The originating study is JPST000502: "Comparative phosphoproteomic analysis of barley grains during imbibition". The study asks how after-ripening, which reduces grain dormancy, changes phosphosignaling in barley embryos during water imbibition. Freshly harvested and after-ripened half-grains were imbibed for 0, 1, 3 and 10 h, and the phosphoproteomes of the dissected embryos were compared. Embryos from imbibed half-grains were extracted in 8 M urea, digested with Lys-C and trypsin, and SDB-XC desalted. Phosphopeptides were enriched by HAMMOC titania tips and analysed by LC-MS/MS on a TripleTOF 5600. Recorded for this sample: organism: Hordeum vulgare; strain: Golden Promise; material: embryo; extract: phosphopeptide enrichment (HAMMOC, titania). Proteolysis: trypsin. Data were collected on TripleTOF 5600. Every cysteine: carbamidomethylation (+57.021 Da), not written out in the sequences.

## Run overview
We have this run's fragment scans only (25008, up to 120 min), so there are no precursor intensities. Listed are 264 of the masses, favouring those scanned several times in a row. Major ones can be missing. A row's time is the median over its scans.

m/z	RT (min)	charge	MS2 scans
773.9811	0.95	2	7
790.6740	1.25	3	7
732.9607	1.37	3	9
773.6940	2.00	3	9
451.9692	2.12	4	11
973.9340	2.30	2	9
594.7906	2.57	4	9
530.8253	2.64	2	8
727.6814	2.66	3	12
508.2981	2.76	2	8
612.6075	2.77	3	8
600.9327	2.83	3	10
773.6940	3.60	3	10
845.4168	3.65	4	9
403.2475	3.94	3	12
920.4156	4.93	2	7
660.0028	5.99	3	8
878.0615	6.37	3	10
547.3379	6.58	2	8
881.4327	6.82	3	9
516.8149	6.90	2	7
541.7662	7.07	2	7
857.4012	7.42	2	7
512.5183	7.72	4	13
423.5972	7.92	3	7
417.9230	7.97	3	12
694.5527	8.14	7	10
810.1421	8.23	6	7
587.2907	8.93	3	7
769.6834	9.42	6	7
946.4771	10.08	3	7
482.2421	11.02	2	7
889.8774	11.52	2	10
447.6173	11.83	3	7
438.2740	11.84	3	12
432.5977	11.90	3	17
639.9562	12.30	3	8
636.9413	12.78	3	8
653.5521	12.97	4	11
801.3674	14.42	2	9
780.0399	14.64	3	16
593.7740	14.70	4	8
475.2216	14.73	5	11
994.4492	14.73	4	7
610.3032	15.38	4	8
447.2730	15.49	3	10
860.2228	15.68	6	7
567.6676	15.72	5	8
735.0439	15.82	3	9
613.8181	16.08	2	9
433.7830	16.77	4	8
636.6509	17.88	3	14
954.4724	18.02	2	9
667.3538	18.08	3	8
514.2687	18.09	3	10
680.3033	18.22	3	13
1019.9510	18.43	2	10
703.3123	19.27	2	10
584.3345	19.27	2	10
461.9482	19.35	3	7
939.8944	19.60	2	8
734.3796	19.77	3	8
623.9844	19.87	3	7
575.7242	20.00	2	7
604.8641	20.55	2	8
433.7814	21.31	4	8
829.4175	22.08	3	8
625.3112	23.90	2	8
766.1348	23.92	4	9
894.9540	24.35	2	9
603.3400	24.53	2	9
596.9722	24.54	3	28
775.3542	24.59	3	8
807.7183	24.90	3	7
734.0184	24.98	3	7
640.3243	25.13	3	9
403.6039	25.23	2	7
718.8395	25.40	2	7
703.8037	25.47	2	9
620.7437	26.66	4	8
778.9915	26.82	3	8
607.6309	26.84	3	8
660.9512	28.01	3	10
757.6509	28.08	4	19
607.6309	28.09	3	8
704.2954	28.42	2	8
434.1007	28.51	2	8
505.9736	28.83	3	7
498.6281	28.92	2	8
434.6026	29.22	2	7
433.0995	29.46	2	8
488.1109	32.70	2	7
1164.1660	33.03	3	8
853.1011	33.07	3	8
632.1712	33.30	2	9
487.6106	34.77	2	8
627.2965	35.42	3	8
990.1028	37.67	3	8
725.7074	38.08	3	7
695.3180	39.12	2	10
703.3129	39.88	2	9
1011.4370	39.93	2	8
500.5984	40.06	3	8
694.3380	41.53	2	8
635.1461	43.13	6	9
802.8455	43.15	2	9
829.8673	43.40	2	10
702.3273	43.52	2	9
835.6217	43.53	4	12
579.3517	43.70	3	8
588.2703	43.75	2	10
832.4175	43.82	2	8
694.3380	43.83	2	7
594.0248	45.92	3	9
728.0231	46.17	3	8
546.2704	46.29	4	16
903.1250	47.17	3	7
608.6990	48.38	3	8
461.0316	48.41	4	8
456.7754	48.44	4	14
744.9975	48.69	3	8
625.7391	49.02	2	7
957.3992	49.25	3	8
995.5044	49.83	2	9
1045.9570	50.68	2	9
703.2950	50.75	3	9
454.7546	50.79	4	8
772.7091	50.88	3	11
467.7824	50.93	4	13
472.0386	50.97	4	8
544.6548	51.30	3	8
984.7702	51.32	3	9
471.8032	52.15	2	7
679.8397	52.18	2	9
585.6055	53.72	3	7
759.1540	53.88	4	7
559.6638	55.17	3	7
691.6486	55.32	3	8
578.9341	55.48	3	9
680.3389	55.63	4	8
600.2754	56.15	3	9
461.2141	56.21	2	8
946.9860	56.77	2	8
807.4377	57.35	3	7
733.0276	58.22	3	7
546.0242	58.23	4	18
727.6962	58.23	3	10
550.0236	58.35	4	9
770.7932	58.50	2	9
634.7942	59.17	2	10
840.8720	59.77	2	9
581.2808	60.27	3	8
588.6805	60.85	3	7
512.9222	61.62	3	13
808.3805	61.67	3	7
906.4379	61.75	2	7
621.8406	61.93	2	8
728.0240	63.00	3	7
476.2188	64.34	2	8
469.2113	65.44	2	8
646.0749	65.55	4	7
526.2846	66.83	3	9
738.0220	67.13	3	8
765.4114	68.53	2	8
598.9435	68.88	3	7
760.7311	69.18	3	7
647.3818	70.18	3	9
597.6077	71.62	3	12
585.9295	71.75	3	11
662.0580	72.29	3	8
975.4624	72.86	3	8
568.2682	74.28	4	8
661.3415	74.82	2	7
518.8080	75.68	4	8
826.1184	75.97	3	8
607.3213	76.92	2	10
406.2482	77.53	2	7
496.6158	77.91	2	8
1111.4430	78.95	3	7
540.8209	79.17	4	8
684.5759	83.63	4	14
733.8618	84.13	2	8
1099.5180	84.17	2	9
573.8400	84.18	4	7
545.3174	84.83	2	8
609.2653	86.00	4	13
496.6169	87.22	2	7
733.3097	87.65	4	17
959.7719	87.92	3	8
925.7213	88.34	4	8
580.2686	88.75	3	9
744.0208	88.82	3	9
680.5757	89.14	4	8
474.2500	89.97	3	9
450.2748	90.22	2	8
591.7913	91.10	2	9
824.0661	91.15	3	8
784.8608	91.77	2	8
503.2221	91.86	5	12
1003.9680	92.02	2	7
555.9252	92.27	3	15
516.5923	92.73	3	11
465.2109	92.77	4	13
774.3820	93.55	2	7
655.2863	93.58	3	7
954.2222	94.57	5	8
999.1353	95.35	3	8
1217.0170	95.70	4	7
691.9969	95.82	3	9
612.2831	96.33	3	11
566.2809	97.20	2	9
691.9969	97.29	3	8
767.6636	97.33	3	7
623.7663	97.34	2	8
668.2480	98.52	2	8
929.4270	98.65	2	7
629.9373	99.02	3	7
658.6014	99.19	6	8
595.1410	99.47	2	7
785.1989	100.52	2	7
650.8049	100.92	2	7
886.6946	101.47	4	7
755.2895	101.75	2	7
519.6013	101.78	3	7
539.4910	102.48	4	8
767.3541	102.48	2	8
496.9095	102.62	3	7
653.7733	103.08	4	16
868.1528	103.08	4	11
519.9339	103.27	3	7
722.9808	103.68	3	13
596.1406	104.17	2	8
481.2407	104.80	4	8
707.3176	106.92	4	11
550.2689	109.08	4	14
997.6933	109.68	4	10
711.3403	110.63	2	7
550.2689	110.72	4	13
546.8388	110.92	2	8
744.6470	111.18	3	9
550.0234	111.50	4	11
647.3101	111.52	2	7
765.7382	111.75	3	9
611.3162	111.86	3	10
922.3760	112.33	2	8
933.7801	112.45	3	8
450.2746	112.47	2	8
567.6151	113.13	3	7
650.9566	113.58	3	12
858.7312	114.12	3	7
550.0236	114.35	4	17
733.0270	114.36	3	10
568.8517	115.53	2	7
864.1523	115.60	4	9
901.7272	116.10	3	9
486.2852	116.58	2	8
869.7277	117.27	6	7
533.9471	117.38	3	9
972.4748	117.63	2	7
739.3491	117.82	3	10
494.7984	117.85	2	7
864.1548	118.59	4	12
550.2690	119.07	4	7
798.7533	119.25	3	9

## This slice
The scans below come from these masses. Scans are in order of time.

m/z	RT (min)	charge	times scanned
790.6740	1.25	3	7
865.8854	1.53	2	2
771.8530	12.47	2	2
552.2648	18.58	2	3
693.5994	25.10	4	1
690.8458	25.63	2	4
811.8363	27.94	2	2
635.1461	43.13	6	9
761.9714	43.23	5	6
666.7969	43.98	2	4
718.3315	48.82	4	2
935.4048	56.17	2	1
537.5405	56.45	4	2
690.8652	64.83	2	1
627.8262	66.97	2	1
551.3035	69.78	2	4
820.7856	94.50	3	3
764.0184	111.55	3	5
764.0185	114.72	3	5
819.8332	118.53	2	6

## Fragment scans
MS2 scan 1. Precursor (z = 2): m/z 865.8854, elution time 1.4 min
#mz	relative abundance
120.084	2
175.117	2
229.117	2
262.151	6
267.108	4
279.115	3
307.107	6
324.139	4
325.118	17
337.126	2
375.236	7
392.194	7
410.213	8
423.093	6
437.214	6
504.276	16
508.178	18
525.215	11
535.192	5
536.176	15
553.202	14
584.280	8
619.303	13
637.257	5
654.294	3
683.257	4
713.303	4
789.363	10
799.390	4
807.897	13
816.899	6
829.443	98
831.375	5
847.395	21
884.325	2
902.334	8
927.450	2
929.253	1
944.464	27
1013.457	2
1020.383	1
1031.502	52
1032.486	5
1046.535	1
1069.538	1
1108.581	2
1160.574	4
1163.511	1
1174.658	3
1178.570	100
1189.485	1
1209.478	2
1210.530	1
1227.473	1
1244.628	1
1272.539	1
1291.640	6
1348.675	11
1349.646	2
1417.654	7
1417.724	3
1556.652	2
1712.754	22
Identified fragments: {"175.117": "y1 +R", "262.151": "y2 +S", "375.236": "y3 +L", "504.276": "y4 +E", "619.303": "y5 +D", "829.443": "y7 +PL", "944.464": "y8 +D", "1031.502": "y9 +S", "1178.570": "y10 +F", "1291.640": "y11 +I", "1348.675": "y12 +G", "553.202": "b5", "902.334": "b8 +FSD", "1556.652": "b14", "927.450": "y8-NH3", "1160.574": "y10-H2O", "423.093": "b4-NH3", "535.192": "b5-H2O", "536.176": "b5-NH3", "884.325": "b8-H2O", "1209.478": "b11-H2O", "816.899": "prec-H3PO4(2+)", "229.117": "internal LD"}
Rank 1: QS[Phospho]SGIFSDPLDELSR
ID confidence: 0.65
Close rivals: QSS[Phospho]GIFSDPLDELSR (prob. 0.30)

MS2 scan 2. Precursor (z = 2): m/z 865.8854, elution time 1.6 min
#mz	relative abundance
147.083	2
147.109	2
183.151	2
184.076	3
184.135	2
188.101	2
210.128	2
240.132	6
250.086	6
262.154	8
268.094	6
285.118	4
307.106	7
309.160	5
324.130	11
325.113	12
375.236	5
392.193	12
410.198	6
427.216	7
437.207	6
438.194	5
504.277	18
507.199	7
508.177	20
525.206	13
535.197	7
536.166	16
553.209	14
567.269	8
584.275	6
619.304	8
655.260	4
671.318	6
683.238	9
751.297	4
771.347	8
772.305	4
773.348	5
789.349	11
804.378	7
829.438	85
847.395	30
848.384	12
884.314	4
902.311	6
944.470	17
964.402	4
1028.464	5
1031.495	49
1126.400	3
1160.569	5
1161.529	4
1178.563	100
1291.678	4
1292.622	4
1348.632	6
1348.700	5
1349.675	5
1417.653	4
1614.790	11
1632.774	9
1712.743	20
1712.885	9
Identified fragments: {"262.154": "y2 +SR", "375.236": "y3 +L", "504.277": "y4 +E", "619.304": "y5 +D", "829.438": "y7 +PL", "944.470": "y8 +D", "1031.495": "y9 +S", "1178.563": "y10 +F", "1291.678": "y11 +I", "1348.700": "y12 +G", "553.209": "b5", "902.311": "b8 +FSD", "1160.569": "y10-H2O", "1161.529": "y10-NH3", "285.118": "b3-H3PO4", "535.197": "b5-H2O", "536.166": "b5-NH3", "683.238": "b6-NH3", "884.314": "b8-H2O", "188.101": "a2", "525.206": "a5"}
Rank 1: QSS[Phospho]GIFSDPLDELSR
ID confidence: 0.70
Close rivals: QS[Phospho]SGIFSDPLDELSR (prob. 0.30)

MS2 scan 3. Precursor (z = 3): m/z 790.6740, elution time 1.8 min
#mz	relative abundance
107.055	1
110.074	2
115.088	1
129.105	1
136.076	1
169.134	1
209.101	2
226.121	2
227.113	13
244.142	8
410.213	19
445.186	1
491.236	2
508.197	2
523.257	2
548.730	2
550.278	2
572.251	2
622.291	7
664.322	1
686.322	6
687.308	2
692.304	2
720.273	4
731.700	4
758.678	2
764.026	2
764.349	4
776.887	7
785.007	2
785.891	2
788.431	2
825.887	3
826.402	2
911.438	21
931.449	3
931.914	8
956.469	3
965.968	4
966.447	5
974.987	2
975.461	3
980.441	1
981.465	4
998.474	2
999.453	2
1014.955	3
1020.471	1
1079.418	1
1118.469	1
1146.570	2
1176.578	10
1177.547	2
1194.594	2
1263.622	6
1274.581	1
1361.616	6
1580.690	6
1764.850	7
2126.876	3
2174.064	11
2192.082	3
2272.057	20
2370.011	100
Identified fragments: {"523.257": "y5", "686.322": "y6 +Y", "911.438": "y8 +PQ", "1274.581": "y11 +PVS[Phospho]", "825.887": "y14(2+) +YGR", "931.914": "y16(2+) +PD", "2126.876": "y18 +PS[Phospho]", "244.142": "b2 +SR", "508.197": "b4 +PS[Phospho]", "720.273": "b6 +PD", "548.730": "b9(2+) +YGR", "980.441": "y9-H3PO4", "1176.578": "y11-H3PO4", "776.887": "y14-H3PO4(2+)", "1764.850": "y16-H3PO4", "1014.955": "y18-H3PO4(2+)", "227.113": "b2-NH3", "410.213": "b4-H3PO4", "622.291": "b6-H3PO4", "998.474": "b9-H3PO4", "1079.418": "b9-NH3", "1194.594": "b11-H3PO4", "1361.616": "b12-H3PO4", "785.007": "prec-NH3(3+)", "2370.011": "prec", "136.076": "immonium Y"}
Rank 1: SRPS[Phospho]PDYGRPVS[Phospho]PQYGAYGR
ID confidence: 0.90
Close rivals: nothing close

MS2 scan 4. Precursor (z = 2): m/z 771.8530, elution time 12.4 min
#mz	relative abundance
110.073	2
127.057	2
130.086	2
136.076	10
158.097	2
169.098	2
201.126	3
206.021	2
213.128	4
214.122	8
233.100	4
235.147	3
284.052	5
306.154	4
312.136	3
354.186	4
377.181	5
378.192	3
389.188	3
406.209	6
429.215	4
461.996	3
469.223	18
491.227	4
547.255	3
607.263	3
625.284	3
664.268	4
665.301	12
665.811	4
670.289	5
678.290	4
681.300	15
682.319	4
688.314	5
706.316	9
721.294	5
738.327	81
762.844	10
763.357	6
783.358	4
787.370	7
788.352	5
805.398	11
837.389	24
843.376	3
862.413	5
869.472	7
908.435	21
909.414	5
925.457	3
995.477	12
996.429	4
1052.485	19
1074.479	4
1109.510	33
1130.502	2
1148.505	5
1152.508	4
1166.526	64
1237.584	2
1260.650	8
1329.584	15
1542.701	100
Identified fragments: {"306.154": "y2 +MR", "469.223": "y3 +Y", "681.300": "y5 +PD", "738.327": "y6 +G", "837.389": "y7 +V", "908.435": "y8 +A", "995.477": "y9 +S", "1052.485": "y10 +G", "1109.510": "y11 +G", "1166.526": "y12 +G", "1329.584": "y13 +Y", "665.301": "y13(2+)", "214.122": "b3 +GGV", "377.181": "b4 +Y", "491.227": "b6 +GG", "706.316": "b9 +GSA", "805.398": "b10 +V", "862.413": "b11 +G", "1074.479": "b13 +PD", "664.268": "y5-NH3", "721.294": "y6-NH3", "1148.505": "y12-H2O", "688.314": "b9-H2O", "787.370": "b10-H2O", "762.844": "prec-H2O(2+)", "1542.701": "prec", "136.076": "immonium Y"}
Rank 1: GGVYGGGSAVGPDYMR
ID confidence: 0.99
Close rivals: nothing close

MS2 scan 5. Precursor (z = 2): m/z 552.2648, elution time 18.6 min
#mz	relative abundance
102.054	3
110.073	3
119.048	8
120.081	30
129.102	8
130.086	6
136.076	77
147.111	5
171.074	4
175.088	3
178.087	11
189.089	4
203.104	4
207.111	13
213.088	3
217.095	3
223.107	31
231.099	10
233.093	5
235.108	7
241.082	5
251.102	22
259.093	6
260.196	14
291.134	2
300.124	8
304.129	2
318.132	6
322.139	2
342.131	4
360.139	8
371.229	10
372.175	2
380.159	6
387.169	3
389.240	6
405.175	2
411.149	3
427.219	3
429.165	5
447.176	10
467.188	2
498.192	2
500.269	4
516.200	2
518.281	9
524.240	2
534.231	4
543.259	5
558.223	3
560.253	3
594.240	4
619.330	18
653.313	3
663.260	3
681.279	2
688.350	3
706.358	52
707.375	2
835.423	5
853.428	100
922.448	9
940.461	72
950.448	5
Identified fragments: {"147.111": "y1 +K", "260.196": "y2 +L", "389.240": "y3 +E", "518.281": "y4 +E", "619.330": "y5 +T", "706.358": "y6 +S", "853.428": "y7 +F", "427.219": "y7(2+)", "940.461": "y8 +S", "251.102": "b2 +YS", "129.102": "y1-H2O", "130.086": "y1-NH3", "371.229": "y3-H2O", "500.269": "y4-H2O", "688.350": "y6-H2O", "835.423": "y7-H2O", "922.448": "y8-H2O", "233.093": "b2-H2O", "380.159": "b3-H2O", "467.188": "b4-H2O", "223.107": "a2", "543.259": "prec-H2O(2+)", "203.104": "internal TE-CO", "207.111": "internal SF-CO", "213.088": "internal TE-H2O", "217.095": "internal SF-H2O", "231.099": "internal TE", "235.108": "internal SF", "241.082": "internal EE-H2O", "259.093": "internal EE", "304.129": "internal SFS-H2O", "322.139": "internal SFS", "342.131": "internal TEE-H2O", "360.139": "internal TEE", "372.175": "internal EEL", "102.054": "immonium E", "120.081": "immonium F", "136.076": "immonium Y"}
Rank 1: YSFSTEELK
ID confidence: 0.99
Close rivals: nothing close

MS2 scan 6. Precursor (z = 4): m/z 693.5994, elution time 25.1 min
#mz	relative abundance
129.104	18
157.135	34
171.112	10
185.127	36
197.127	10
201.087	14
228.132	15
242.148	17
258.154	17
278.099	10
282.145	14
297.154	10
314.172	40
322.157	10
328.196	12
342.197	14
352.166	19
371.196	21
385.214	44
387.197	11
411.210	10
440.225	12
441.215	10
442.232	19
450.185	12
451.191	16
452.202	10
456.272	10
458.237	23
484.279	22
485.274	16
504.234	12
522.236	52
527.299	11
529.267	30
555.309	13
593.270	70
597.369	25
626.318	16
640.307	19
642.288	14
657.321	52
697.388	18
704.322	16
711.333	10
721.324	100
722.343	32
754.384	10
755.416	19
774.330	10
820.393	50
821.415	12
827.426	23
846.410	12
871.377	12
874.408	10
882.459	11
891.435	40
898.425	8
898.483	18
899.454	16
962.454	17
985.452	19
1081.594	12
Identified fragments: {"322.157": "y2 +M[Oxidation]R", "451.191": "y3 +E", "522.236": "y4 +A", "593.270": "y5 +A", "721.324": "y6 +Q", "820.393": "y7 +V", "891.435": "y8 +A", "962.454": "y9 +A", "185.127": "b2 +AL", "314.172": "b3 +E", "385.214": "b4 +A", "484.279": "b5 +V", "555.309": "b6 +A", "697.388": "b8 +AA", "882.459": "b11 +GAG", "1081.594": "b13 +AK", "258.154": "y2-CH4SO", "387.197": "y3-CH4SO", "458.237": "y4-CH4SO", "529.267": "y5-CH4SO", "352.166": "y6-H2O(2+)", "874.408": "y8-NH3", "157.135": "a2", "171.112": "internal AV", "197.127": "internal PV", "201.087": "internal EA", "228.132": "internal VQ", "242.148": "internal AVA", "328.196": "internal AGAK"}
Rank 1: ALEAVAAAGAGAKPVDQSDSAAVQAAEM[Oxidation]R
ID confidence: 0.99
Close rivals: nothing close

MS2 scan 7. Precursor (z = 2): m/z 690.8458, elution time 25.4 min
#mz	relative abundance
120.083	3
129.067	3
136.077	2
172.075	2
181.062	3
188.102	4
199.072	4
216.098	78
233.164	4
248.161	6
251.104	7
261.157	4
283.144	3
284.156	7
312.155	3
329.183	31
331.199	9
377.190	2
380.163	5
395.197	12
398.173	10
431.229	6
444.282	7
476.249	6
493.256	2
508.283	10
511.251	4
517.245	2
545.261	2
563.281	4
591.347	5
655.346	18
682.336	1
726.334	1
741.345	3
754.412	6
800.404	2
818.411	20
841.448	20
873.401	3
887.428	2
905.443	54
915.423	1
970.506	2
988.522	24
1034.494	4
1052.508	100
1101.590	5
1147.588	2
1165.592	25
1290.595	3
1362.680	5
Identified fragments: {"248.161": "y2 +TK", "395.197": "y3 +M[Oxidation]", "508.283": "y4 +L", "655.346": "y5 +F", "818.411": "y6 +Y", "905.443": "y7 +S", "1052.508": "y8 +F", "1165.592": "y9 +I", "216.098": "b2 +TN", "329.183": "b3 +I", "476.249": "b4 +F", "563.281": "b5 +S", "726.334": "b6 +Y", "873.401": "b7 +F", "331.199": "y3-CH4SO", "377.190": "y3-H2O", "444.282": "y4-CH4SO", "591.347": "y5-CH4SO", "754.412": "y6-CH4SO", "800.404": "y6-H2O", "841.448": "y7-CH4SO", "887.428": "y7-H2O", "1034.494": "y8-H2O", "1101.590": "y9-CH4SO", "1147.588": "y9-H2O", "199.072": "b2-NH3", "312.155": "b3-NH3", "545.261": "b5-H2O", "188.102": "a2", "682.336": "prec-NH3(2+)", "233.164": "internal IF-CO", "251.104": "internal SY", "261.157": "internal IF", "398.173": "internal FSY", "511.251": "internal IFSY", "120.083": "immonium F", "136.077": "immonium Y"}
Rank 1: TNIFSYFLM[Oxidation]TK
ID confidence: 0.99
Close rivals: nothing close

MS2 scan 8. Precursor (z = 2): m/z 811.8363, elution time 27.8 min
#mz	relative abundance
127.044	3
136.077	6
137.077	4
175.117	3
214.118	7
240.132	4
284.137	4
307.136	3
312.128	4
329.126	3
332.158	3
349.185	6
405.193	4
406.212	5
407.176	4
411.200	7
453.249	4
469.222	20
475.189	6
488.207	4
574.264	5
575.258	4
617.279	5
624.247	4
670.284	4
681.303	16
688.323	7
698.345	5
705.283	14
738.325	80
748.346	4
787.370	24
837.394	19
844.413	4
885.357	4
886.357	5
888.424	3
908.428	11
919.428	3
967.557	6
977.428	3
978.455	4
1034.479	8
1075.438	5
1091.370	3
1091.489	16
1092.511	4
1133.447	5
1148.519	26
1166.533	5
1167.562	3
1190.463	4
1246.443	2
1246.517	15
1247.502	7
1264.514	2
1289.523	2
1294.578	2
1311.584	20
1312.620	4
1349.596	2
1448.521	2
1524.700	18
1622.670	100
Compared with scan 4, this peptide measures about 79.97 Da heavier. Recurring here: that scan's b3, y3, y5, y6, y7 and y8. Moved by the same mass, divided by the ion's charge: that scan's b10 to 885.357, y9 to 1075.438, y13(2+) to 705.283.
Identified fragments: {"175.117": "y1 +R", "469.222": "y3 +YM", "681.303": "y5 +PD", "738.325": "y6 +G", "837.394": "y7 +V", "908.428": "y8 +A", "1075.438": "y9 +S[Phospho]", "705.283": "y13(2+)", "214.118": "b3 +GGV", "885.357": "b10", "1034.479": "y10-H3PO4", "1091.489": "y11-H3PO4", "1148.519": "y12-H3PO4", "1311.584": "y13-H3PO4", "617.279": "b8-H3PO4", "787.370": "b10-H3PO4", "1622.670": "prec", "136.077": "immonium Y"}
Rank 1: GGVYGGGS[Phospho]AVGPDYMR
ID confidence: 0.99
Close rivals: nothing close

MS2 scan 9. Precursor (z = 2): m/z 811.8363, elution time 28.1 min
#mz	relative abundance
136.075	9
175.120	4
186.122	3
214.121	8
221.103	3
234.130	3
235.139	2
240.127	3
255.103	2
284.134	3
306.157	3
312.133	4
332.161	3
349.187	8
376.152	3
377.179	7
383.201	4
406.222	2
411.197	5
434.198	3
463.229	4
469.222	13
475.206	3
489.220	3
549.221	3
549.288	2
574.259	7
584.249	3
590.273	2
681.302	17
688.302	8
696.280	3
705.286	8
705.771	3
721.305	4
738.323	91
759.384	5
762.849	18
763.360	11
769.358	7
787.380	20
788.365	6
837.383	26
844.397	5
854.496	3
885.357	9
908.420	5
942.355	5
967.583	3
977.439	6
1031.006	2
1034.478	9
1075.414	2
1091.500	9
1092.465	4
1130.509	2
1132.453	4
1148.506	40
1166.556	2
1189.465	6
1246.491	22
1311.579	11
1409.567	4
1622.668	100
The same precursor as scan 8 and at about the same time. Shared peaks include scan 8's y1, y3, y5, y6, y7, y8, y9 and y13(2+).
Identified fragments: {"175.120": "y1 +R", "306.157": "y2 +M", "469.222": "y3 +Y", "584.249": "y4 +D", "681.302": "y5 +P", "738.323": "y6 +G", "837.383": "y7 +V", "908.420": "y8 +A", "1075.414": "y9 +S[Phospho]", "1132.453": "y10 +G", "1189.465": "y11 +G", "1246.491": "y12 +G", "1409.567": "y13 +Y", "705.286": "y13(2+)", "214.121": "b3 +GGV", "377.179": "b4 +Y", "434.198": "b5 +G", "885.357": "b10", "942.355": "b11 +G", "721.305": "y6-NH3", "977.439": "y9-H3PO4", "489.220": "y9-H3PO4(2+)", "1034.478": "y10-H3PO4", "1091.500": "y11-H3PO4", "1148.506": "y12-H3PO4", "1311.579": "y13-H3PO4", "696.280": "y13-H2O(2+)", "688.302": "b9-H3PO4", "787.380": "b10-H3PO4", "844.397": "b11-H3PO4", "186.122": "a3", "349.187": "a4", "762.849": "prec-H3PO4(2+)", "1622.668": "prec", "376.152": "internal PDY", "136.075": "immonium Y"}
Rank 1: GGVYGGGS[Phospho]AVGPDYMR
ID confidence: 0.99
Close rivals: nothing close

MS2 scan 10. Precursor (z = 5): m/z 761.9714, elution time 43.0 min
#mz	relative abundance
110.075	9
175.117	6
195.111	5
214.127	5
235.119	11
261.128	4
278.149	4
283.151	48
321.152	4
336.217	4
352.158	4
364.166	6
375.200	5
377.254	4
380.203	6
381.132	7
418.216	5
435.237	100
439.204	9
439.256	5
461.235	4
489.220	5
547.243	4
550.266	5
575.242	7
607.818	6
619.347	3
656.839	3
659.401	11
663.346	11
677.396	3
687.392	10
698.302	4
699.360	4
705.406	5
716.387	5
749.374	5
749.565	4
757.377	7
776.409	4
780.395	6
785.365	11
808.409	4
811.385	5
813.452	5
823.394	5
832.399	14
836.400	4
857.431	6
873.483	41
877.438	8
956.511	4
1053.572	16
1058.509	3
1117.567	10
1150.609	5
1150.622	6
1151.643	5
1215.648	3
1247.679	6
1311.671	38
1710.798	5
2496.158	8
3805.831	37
Identified fragments: {"175.117": "y1 +R", "435.237": "y3 +PY", "550.266": "y4 +D", "663.346": "y5 +L", "873.483": "y7 +PL", "1117.567": "y9 +PM[Oxidation]", "607.818": "y10(2+) +P", "1311.671": "y11 +P", "214.127": "b2 +RG", "381.132": "b3 +S[Phospho]", "575.242": "b5 +PP", "785.365": "b7 +PI", "832.399": "b21(3+)", "321.152": "y2-NH3", "418.216": "y3-NH3", "1053.572": "y9-CH4SO", "1150.622": "y10-CH4SO", "1247.679": "y11-CH4SO", "823.394": "y14-NH3(2+)", "283.151": "b3-H3PO4", "380.203": "b4-H3PO4", "687.392": "b7-H3PO4", "547.243": "a5", "757.377": "a7", "3805.831": "prec", "195.111": "internal PP", "235.119": "internal PH", "261.128": "internal M[Oxidation]L", "439.204": "internal PPPM[Oxidation]", "439.256": "internal PLLD", "489.220": "internal HVDH", "699.360": "internal PHLHVD"}
Rank 1: RGS[Phospho]PPPIPHENHM[Oxidation]LPHLHVDHPPPM[Oxidation]PLLDPYR
ID confidence: 0.90
Close rivals: nothing close

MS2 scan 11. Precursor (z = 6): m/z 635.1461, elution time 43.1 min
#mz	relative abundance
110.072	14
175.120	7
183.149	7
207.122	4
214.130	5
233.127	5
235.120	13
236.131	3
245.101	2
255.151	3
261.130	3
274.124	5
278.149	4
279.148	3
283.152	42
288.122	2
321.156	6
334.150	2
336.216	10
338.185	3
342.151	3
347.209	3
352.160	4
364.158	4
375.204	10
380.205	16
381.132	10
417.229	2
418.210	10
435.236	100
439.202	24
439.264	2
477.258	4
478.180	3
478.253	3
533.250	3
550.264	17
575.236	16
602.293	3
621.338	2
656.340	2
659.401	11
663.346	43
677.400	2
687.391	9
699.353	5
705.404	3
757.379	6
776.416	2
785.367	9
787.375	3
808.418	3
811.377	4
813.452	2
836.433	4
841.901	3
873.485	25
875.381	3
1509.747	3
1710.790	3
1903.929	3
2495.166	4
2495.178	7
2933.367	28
Same neutral mass as scan 10, in a different charge state and at about the same time. The peaks in common include that scan's b3, b5, b7, y1, y3, y4, y5 and y7.
Identified fragments: {"175.120": "y1 +R", "338.185": "y2 +Y", "435.236": "y3 +P", "550.264": "y4 +D", "663.346": "y5 +L", "776.416": "y6 +L", "873.485": "y7 +P", "656.340": "y11(2+)", "214.130": "b2 +RG", "381.132": "b3 +S[Phospho]", "478.180": "b4 +P", "575.236": "b5 +P", "288.122": "b5(2+)", "785.367": "b7 +PI", "2495.166": "b21", "2933.367": "b25", "321.156": "y2-NH3", "418.210": "y3-NH3", "283.152": "b3-H3PO4", "380.205": "b4-H3PO4", "477.258": "b5-H3PO4", "687.391": "b7-H3PO4", "757.379": "a7", "235.120": "internal PH", "261.130": "internal M[Oxidation]L", "342.151": "internal PPM[Oxidation]", "352.160": "internal HVD", "439.202": "internal PPPM[Oxidation]", "110.072": "immonium H"}
Rank 1: RGS[Phospho]PPPIPHENHM[Oxidation]LPHLHVDHPPPM[Oxidation]PLLDPYR
ID confidence: 0.90
Close rivals: nothing close

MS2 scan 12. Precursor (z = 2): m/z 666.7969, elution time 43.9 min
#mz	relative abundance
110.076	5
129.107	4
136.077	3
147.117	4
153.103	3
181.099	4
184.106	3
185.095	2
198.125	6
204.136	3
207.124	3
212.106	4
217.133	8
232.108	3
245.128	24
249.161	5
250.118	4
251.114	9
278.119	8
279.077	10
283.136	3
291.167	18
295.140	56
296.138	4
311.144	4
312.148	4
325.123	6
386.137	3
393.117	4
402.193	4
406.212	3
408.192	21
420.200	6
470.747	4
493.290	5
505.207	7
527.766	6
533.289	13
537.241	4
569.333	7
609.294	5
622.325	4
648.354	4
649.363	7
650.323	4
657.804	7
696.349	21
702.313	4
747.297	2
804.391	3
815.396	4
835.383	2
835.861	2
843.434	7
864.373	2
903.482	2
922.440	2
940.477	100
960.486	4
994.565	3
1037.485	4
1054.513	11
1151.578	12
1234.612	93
Identified fragments: {"204.136": "y2 +GK", "291.167": "y3 +S", "533.289": "y5 +IE", "696.349": "y6 +Y", "843.434": "y7 +F", "940.477": "y8 +P", "470.747": "y8(2+)", "1054.513": "y9 +N", "527.766": "y9(2+)", "1151.578": "y10 +P", "279.077": "b2 +T[Phospho]P", "393.117": "b3 +N", "402.193": "y4-H2O", "1037.485": "y9-NH3", "181.099": "b2-H3PO4", "295.140": "b3-H3PO4", "702.313": "b6-H3PO4", "815.396": "b7-H3PO4", "657.804": "prec-H2O(2+)", "212.106": "internal PN", "217.133": "internal PF-CO", "245.128": "internal PF", "408.192": "internal PFY", "650.323": "internal PFYIE", "136.077": "immonium Y"}
Rank 1: T[Phospho]PNPFYIESGK
ID confidence: 0.99
Close rivals: nothing close

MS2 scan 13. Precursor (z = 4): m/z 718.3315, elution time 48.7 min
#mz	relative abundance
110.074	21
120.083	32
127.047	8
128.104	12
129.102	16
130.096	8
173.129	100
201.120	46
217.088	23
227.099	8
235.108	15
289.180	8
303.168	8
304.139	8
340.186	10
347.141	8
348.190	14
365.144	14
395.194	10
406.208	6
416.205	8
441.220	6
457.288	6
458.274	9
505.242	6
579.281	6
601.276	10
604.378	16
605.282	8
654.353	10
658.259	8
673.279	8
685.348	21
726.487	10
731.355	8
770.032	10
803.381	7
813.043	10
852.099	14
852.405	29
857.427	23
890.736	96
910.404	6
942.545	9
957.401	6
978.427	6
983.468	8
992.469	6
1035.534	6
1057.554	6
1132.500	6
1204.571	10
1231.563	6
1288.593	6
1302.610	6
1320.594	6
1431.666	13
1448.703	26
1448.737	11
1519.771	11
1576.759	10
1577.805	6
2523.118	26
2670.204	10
Identified fragments: {"942.545": "y9", "1057.554": "y10 +D", "1448.737": "y13 +PMY", "1519.771": "y14 +A", "1576.759": "y15 +G", "857.427": "y16(2+) +H", "2523.118": "y23", "2670.204": "y24 +F", "890.736": "y24(3+)", "201.120": "b2 +TV", "348.190": "b3 +F", "129.102": "y1-H2O", "1431.666": "y13-NH3", "173.129": "a2", "235.108": "internal FS", "340.186": "internal PEL", "110.074": "immonium H", "120.083": "immonium F"}
Rank 1: TVFSESS[Phospho]PELHGAPMYDSERIPAAAK
ID confidence: 0.60
Close rivals: TVFSES[Phospho]SPELHGAPMYDSERIPAAAK (prob. 0.20); TVFS[Phospho]ESSPELHGAPMYDSERIPAAAK (prob. 0.10)

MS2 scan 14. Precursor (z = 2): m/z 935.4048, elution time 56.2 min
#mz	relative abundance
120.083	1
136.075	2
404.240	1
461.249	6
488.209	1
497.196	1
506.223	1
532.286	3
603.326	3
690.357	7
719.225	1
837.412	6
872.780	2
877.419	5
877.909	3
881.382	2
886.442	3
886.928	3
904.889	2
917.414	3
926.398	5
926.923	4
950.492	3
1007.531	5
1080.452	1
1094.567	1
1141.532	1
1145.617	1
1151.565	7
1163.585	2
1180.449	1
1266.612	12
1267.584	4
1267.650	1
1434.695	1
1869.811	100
Identified fragments: {"461.249": "y5", "532.286": "y6 +A", "603.326": "y7 +A", "690.357": "y8 +S", "837.412": "y9 +F", "950.492": "y10 +L", "1007.531": "y11 +G", "1094.567": "y12 +S", "1151.565": "y13 +G", "1266.612": "y14 +D", "719.225": "b6", "1180.449": "b11", "1434.695": "y16-H3PO4", "506.223": "b5-H3PO4", "926.398": "prec-H2O(2+)", "1869.811": "prec", "120.083": "immonium F", "136.075": "immonium Y"}
Rank 1: YSSS[Phospho]VDGSGLFSAAGSAAR
ID confidence: 0.50
Close rivals: YSS[Phospho]SVDGSGLFSAAGSAAR (prob. 0.25); YS[Phospho]SSVDGSGLFSAAGSAAR (prob. 0.20)

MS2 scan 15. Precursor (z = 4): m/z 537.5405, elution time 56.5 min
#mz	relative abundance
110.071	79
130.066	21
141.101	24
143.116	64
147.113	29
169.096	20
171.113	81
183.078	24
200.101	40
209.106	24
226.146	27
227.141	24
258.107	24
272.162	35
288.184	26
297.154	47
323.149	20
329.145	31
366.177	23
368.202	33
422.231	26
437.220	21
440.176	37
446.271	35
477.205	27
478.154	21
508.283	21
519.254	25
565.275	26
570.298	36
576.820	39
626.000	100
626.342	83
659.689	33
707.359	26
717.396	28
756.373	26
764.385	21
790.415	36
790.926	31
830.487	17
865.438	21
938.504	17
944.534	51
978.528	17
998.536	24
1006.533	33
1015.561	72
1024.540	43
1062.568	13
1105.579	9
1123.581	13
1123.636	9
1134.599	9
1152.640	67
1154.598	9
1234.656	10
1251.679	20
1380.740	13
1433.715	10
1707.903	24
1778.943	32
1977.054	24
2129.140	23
Identified fragments: {"147.113": "y1 +K", "446.271": "y3 +WL", "717.396": "y5 +RD", "830.487": "y6 +L", "944.534": "y7 +N", "1015.561": "y8 +A", "508.283": "y8(2+)", "1152.640": "y9 +H", "576.820": "y9(2+)", "1251.679": "y10 +V", "626.342": "y10(2+)", "1380.740": "y11 +E", "790.415": "y13(2+) +AQ", "1707.903": "y14 +Q", "1778.943": "y15 +A", "938.504": "y16(2+) +P", "626.000": "y16(3+)", "1977.054": "y17 +T", "659.689": "y17(3+)", "1024.540": "y18(2+) +A", "171.113": "b2 +VA", "272.162": "b3 +T", "998.536": "y8-NH3", "1134.599": "y9-H2O", "1234.656": "y10-NH3", "707.359": "b14-NH3(2+)", "143.116": "a2", "169.096": "internal PA", "200.101": "internal AQ", "209.106": "internal HA", "258.107": "internal QE", "297.154": "internal PAQ", "323.149": "internal HAN", "329.145": "internal AQE", "366.177": "internal EVH", "110.071": "immonium H"}
Rank 1: VATPAQAQEVHANLRDWLK
ID confidence: 0.99
Close rivals: nothing close

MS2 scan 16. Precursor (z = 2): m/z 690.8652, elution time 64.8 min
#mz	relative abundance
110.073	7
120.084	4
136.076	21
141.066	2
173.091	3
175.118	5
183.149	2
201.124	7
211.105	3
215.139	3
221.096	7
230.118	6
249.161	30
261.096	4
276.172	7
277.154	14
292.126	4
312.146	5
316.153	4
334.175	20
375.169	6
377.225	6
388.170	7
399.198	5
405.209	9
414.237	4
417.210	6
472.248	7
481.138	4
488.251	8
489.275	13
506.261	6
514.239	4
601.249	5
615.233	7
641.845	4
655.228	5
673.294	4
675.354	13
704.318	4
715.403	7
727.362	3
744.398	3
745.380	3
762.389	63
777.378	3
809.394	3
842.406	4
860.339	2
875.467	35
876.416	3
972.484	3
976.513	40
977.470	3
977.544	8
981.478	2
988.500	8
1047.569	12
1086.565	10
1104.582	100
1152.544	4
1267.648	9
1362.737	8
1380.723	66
Identified fragments: {"175.118": "y1 +R", "276.172": "y2 +T", "489.275": "y4 +NV", "675.354": "y5 +W", "762.389": "y6 +S", "875.467": "y7 +L", "976.513": "y8 +T", "1047.569": "y9 +A", "1104.582": "y10 +G", "1267.648": "y11 +Y", "277.154": "b2 +LY", "334.175": "b3 +G", "405.209": "b4 +A", "506.261": "b5 +T", "472.248": "y4-NH3", "1086.565": "y10-H2O", "488.251": "b5-H2O", "988.500": "b9-H2O", "249.161": "a2", "1380.723": "prec", "173.091": "internal AT", "201.124": "internal LS", "215.139": "internal TL", "136.076": "immonium Y"}
Rank 1: LYGATLSWNVTR
ID confidence: 0.99
Close rivals: nothing close

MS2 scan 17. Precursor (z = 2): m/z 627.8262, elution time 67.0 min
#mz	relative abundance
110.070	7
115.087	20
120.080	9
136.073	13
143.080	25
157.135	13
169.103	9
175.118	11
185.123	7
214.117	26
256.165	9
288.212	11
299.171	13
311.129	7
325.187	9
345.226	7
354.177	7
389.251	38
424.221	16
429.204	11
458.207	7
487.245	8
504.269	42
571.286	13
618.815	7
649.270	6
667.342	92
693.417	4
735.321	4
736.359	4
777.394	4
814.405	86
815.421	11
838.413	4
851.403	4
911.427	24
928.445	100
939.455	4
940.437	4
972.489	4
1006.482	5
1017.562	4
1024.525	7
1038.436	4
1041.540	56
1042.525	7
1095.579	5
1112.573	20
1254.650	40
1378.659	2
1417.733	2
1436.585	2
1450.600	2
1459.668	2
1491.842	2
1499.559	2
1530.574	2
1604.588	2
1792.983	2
Identified fragments: {"175.118": "y1 +R", "389.251": "y3 +TL", "504.269": "y4 +D", "667.342": "y5 +Y", "814.405": "y6 +F", "928.445": "y7 +N", "1041.540": "y8 +L", "1112.573": "y9 +A", "143.080": "b2 +AA", "214.117": "b3 +A", "487.245": "y4-NH3", "911.427": "y7-NH3", "1024.525": "y8-NH3", "424.221": "b5-NH3", "571.286": "b6-NH3", "115.087": "a2", "618.815": "prec-H2O(2+)", "1254.650": "prec", "256.165": "internal AAL", "299.171": "internal ALN", "120.080": "immonium F", "136.073": "immonium Y"}
Rank 1: AAALNFYDTLR
ID confidence: 0.99
Close rivals: nothing close

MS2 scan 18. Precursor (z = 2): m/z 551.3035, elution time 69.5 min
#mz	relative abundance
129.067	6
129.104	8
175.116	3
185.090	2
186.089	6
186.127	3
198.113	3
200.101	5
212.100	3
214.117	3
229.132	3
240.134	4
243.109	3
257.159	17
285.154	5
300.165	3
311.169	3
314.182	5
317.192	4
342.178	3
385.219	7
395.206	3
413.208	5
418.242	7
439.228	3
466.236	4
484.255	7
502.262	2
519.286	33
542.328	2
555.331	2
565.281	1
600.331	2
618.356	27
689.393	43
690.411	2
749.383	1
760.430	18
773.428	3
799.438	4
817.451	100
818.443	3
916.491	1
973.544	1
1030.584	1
Identified fragments: {"175.116": "y1 +R", "317.192": "y3 +AA", "418.242": "y4 +T", "519.286": "y5 +T", "618.356": "y6 +V", "689.393": "y7 +A", "760.430": "y8 +A", "817.451": "y9 +G", "973.544": "y11 +GV", "1030.584": "y12 +G", "129.067": "b2 +AG", "186.089": "b3 +G", "285.154": "b4 +V", "342.178": "b5 +G", "413.208": "b6 +A", "484.255": "b7 +A", "229.132": "y2-NH3", "300.165": "y3-NH3", "502.262": "y5-NH3", "799.438": "y9-H2O", "395.206": "b6-H2O", "466.236": "b7-H2O", "257.159": "a4", "314.182": "a5", "385.219": "a6", "200.101": "internal GAA", "214.117": "internal GGV"}
Rank 1: AGGVGAAVTTAAR
ID confidence: 0.99
Close rivals: nothing close

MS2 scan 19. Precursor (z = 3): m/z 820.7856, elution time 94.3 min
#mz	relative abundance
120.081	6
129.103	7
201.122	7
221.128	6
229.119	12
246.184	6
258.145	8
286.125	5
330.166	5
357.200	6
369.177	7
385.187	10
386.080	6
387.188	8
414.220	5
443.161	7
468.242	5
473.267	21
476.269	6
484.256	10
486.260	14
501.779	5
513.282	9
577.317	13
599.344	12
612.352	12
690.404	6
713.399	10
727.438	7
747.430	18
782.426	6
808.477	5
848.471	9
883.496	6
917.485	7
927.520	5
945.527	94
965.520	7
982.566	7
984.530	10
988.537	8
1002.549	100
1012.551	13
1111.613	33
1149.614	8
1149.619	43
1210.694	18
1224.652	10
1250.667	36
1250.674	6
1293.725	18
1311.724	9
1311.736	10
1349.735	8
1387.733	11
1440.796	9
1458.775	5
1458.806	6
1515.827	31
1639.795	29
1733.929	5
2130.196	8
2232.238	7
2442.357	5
Identified fragments: {"246.184": "y2 +VK", "476.269": "y4 +TE", "577.317": "y5 +T", "690.404": "y6 +L", "747.430": "y7 +G", "848.471": "y8 +T", "945.527": "y9 +P", "473.267": "y9(2+)", "1002.549": "y10 +G", "501.779": "y10(2+)", "1149.614": "y11 +F", "1250.667": "y12 +T", "1349.735": "y13 +V", "1733.929": "y17", "2232.238": "y22", "229.119": "b2 +VE", "330.166": "b3 +T", "387.188": "b4 +G", "486.260": "b5 +V", "599.344": "b6 +I", "727.438": "b7 +K", "1012.551": "b10 +PGM", "1111.613": "b11 +V", "1210.694": "b12 +V", "1311.736": "b13 +T", "1458.806": "b14 +F", "1515.827": "b15 +G", "129.103": "y1-H2O", "927.520": "y9-H2O", "984.530": "y10-H2O", "369.177": "b4-H2O", "468.242": "b5-H2O", "1293.725": "b13-H2O", "1440.796": "b14-H2O", "201.122": "a2", "258.145": "internal TGV", "286.125": "internal PGM", "414.220": "internal KPGM", "120.081": "immonium F"}
Rank 1: VETGVIKPGMVVTFGPTGLTTEVK
ID confidence: 0.99
Close rivals: nothing close

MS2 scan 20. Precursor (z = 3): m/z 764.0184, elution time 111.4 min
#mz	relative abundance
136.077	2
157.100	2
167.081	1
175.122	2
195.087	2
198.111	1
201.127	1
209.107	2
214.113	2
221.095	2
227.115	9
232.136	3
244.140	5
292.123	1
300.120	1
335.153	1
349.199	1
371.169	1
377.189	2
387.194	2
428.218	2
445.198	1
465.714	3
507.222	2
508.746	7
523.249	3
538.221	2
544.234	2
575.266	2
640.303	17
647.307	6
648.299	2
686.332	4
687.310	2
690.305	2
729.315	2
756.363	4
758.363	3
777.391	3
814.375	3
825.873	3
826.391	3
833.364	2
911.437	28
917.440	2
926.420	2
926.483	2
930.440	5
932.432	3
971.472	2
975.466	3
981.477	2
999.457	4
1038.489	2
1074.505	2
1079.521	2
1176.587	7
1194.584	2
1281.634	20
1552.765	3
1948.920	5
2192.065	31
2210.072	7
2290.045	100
Compared with scan 3, this peptide measures about 79.97 Da lighter. Recurring here: that scan's b2, y6, y8 and y14(2+). Shifted by that mass, divided by the ion's charge: scan 3's b6 to 640.303, b9(2+) to 508.746.
Identified fragments: {"175.122": "y1 +R", "686.332": "y6", "814.375": "y7 +Q", "911.437": "y8 +P", "825.873": "y14(2+)", "244.140": "b2 +SR", "428.218": "b4 +PS", "640.303": "b6 +PD", "508.746": "b9(2+) +YGR", "690.305": "b12(2+) +PVS[Phospho]", "335.153": "y6-NH3(2+)", "1079.521": "y10-H3PO4", "1176.587": "y11-H3PO4", "1552.765": "y14-H3PO4", "1948.920": "y18-H3PO4", "227.115": "b2-NH3", "999.457": "b9-NH3", "1194.584": "b11-H2O", "1281.634": "b12-H3PO4", "2290.045": "prec", "300.120": "internal SPD", "136.077": "immonium Y"}
Rank 1: SRPSPDYGRPVS[Phospho]PQYGAYGR
ID confidence: 0.90
Close rivals: nothing close

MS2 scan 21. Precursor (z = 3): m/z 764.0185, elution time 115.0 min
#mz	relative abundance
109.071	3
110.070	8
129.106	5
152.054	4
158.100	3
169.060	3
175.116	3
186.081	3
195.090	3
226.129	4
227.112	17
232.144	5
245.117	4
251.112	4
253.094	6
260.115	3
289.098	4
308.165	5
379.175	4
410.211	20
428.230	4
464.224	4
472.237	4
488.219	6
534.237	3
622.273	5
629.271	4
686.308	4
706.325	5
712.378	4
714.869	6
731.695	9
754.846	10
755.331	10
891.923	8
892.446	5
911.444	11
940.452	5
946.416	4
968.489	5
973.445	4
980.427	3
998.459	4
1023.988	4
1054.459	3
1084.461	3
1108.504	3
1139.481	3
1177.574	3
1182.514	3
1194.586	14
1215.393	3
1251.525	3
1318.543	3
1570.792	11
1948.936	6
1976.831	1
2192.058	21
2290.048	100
Identified fragments: {"175.116": "y1 +R", "232.144": "y2 +G", "911.444": "y8", "998.459": "y9 +S", "1194.586": "y11 +PV", "1570.792": "y14 +YGR", "891.923": "y16(2+) +PD", "1177.574": "y11-NH3", "1948.936": "y18-H3PO4", "226.129": "b2-H2O", "227.112": "b2-NH3", "410.211": "b4-H3PO4"}
Rank 1: SRPS[Phospho]PDYGRPVSPQYGAYGR
ID confidence: 0.85
Close rivals: S[Phospho]RPSPDYGRPVSPQYGAYGR (prob. 0.05)

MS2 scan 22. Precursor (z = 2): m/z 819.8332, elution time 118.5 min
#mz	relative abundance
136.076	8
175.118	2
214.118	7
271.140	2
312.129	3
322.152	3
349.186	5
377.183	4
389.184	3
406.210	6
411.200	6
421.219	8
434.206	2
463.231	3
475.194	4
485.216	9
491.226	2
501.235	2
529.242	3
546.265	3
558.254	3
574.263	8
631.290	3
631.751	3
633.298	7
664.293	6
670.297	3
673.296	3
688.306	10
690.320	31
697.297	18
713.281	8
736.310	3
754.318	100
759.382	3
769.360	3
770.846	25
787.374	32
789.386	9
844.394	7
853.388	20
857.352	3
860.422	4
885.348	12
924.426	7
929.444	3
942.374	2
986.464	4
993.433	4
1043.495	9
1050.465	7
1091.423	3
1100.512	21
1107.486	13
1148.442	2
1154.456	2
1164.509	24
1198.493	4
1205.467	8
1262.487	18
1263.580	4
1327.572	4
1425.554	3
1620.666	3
Compared with scan 8, this peptide measures about 15.99 Da heavier. Shared peaks include scan 8's b3, b10 and y1. Shifted by that mass: that scan's y3 to 485.216, y5 to 697.297, y6 to 754.318, y7 to 853.388, y8 to 924.426.
Identified fragments: {"175.118": "y1 +R", "322.152": "y2 +M[Oxidation]", "485.216": "y3 +Y", "697.297": "y5 +PD", "754.318": "y6 +G", "853.388": "y7 +V", "924.426": "y8 +A", "1091.423": "y9 +S[Phospho]", "1148.442": "y10 +G", "1205.467": "y11 +G", "1262.487": "y12 +G", "631.751": "y12(2+)", "1425.554": "y13 +Y", "713.281": "y13(2+)", "214.118": "b3 +GGV", "377.183": "b4 +Y", "434.206": "b5 +G", "491.226": "b6 +G", "885.348": "b10", "942.374": "b11 +G", "1154.456": "b13 +PD", "421.219": "y3-CH4SO", "633.298": "y5-CH4SO", "690.320": "y6-CH4SO", "736.310": "y6-H2O", "789.386": "y7-CH4SO", "860.422": "y8-CH4SO", "993.433": "y9-H3PO4", "1050.465": "y10-H3PO4", "1107.486": "y11-H3PO4", "1164.509": "y12-H3PO4", "1198.493": "y12-CH4SO", "1327.572": "y13-H3PO4", "664.293": "y13-H3PO4(2+)", "688.306": "b9-H3PO4", "787.374": "b10-H3PO4", "844.394": "b11-H3PO4", "349.186": "a4", "406.210": "a5", "463.231": "a6", "857.352": "a10", "770.846": "prec-H3PO4(2+)", "136.076": "immonium Y"}
Rank 1: GGVYGGGS[Phospho]AVGPDYM[Oxidation]R
ID confidence: 0.99
Close rivals: nothing close

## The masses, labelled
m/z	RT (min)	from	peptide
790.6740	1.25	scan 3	SRPS[Phospho]PDYGRPVS[Phospho]PQYGAYGR
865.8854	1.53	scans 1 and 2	QSS[Phospho]GIFSDPLDELSR (site uncertain)
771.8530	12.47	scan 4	GGVYGGGSAVGPDYMR
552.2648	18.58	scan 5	YSFSTEELK
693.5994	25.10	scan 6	ALEAVAAAGAGAKPVDQSDSAAVQAAEM[Oxidation]R
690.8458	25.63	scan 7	TNIFSYFLM[Oxidation]TK
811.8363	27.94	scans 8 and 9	GGVYGGGS[Phospho]AVGPDYMR
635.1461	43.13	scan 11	RGS[Phospho]PPPIPHENHM[Oxidation]LPHLHVDHPPPM[Oxidation]PLLDPYR
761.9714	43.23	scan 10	RGS[Phospho]PPPIPHENHM[Oxidation]LPHLHVDHPPPM[Oxidation]PLLDPYR
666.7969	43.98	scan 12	T[Phospho]PNPFYIESGK
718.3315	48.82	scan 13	TVFSESS[Phospho]PELHGAPMYDSERIPAAAK (site uncertain)
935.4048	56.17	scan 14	YSSS[Phospho]VDGSGLFSAAGSAAR (site uncertain)
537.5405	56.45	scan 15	VATPAQAQEVHANLRDWLK
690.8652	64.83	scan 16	LYGATLSWNVTR
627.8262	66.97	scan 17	AAALNFYDTLR
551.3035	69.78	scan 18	AGGVGAAVTTAAR
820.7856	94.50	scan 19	VETGVIKPGMVVTFGPTGLTTEVK
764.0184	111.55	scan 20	SRPSPDYGRPVS[Phospho]PQYGAYGR
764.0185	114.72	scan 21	SRPS[Phospho]PDYGRPVSPQYGAYGR (site uncertain)
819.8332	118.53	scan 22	GGVYGGGS[Phospho]AVGPDYM[Oxidation]R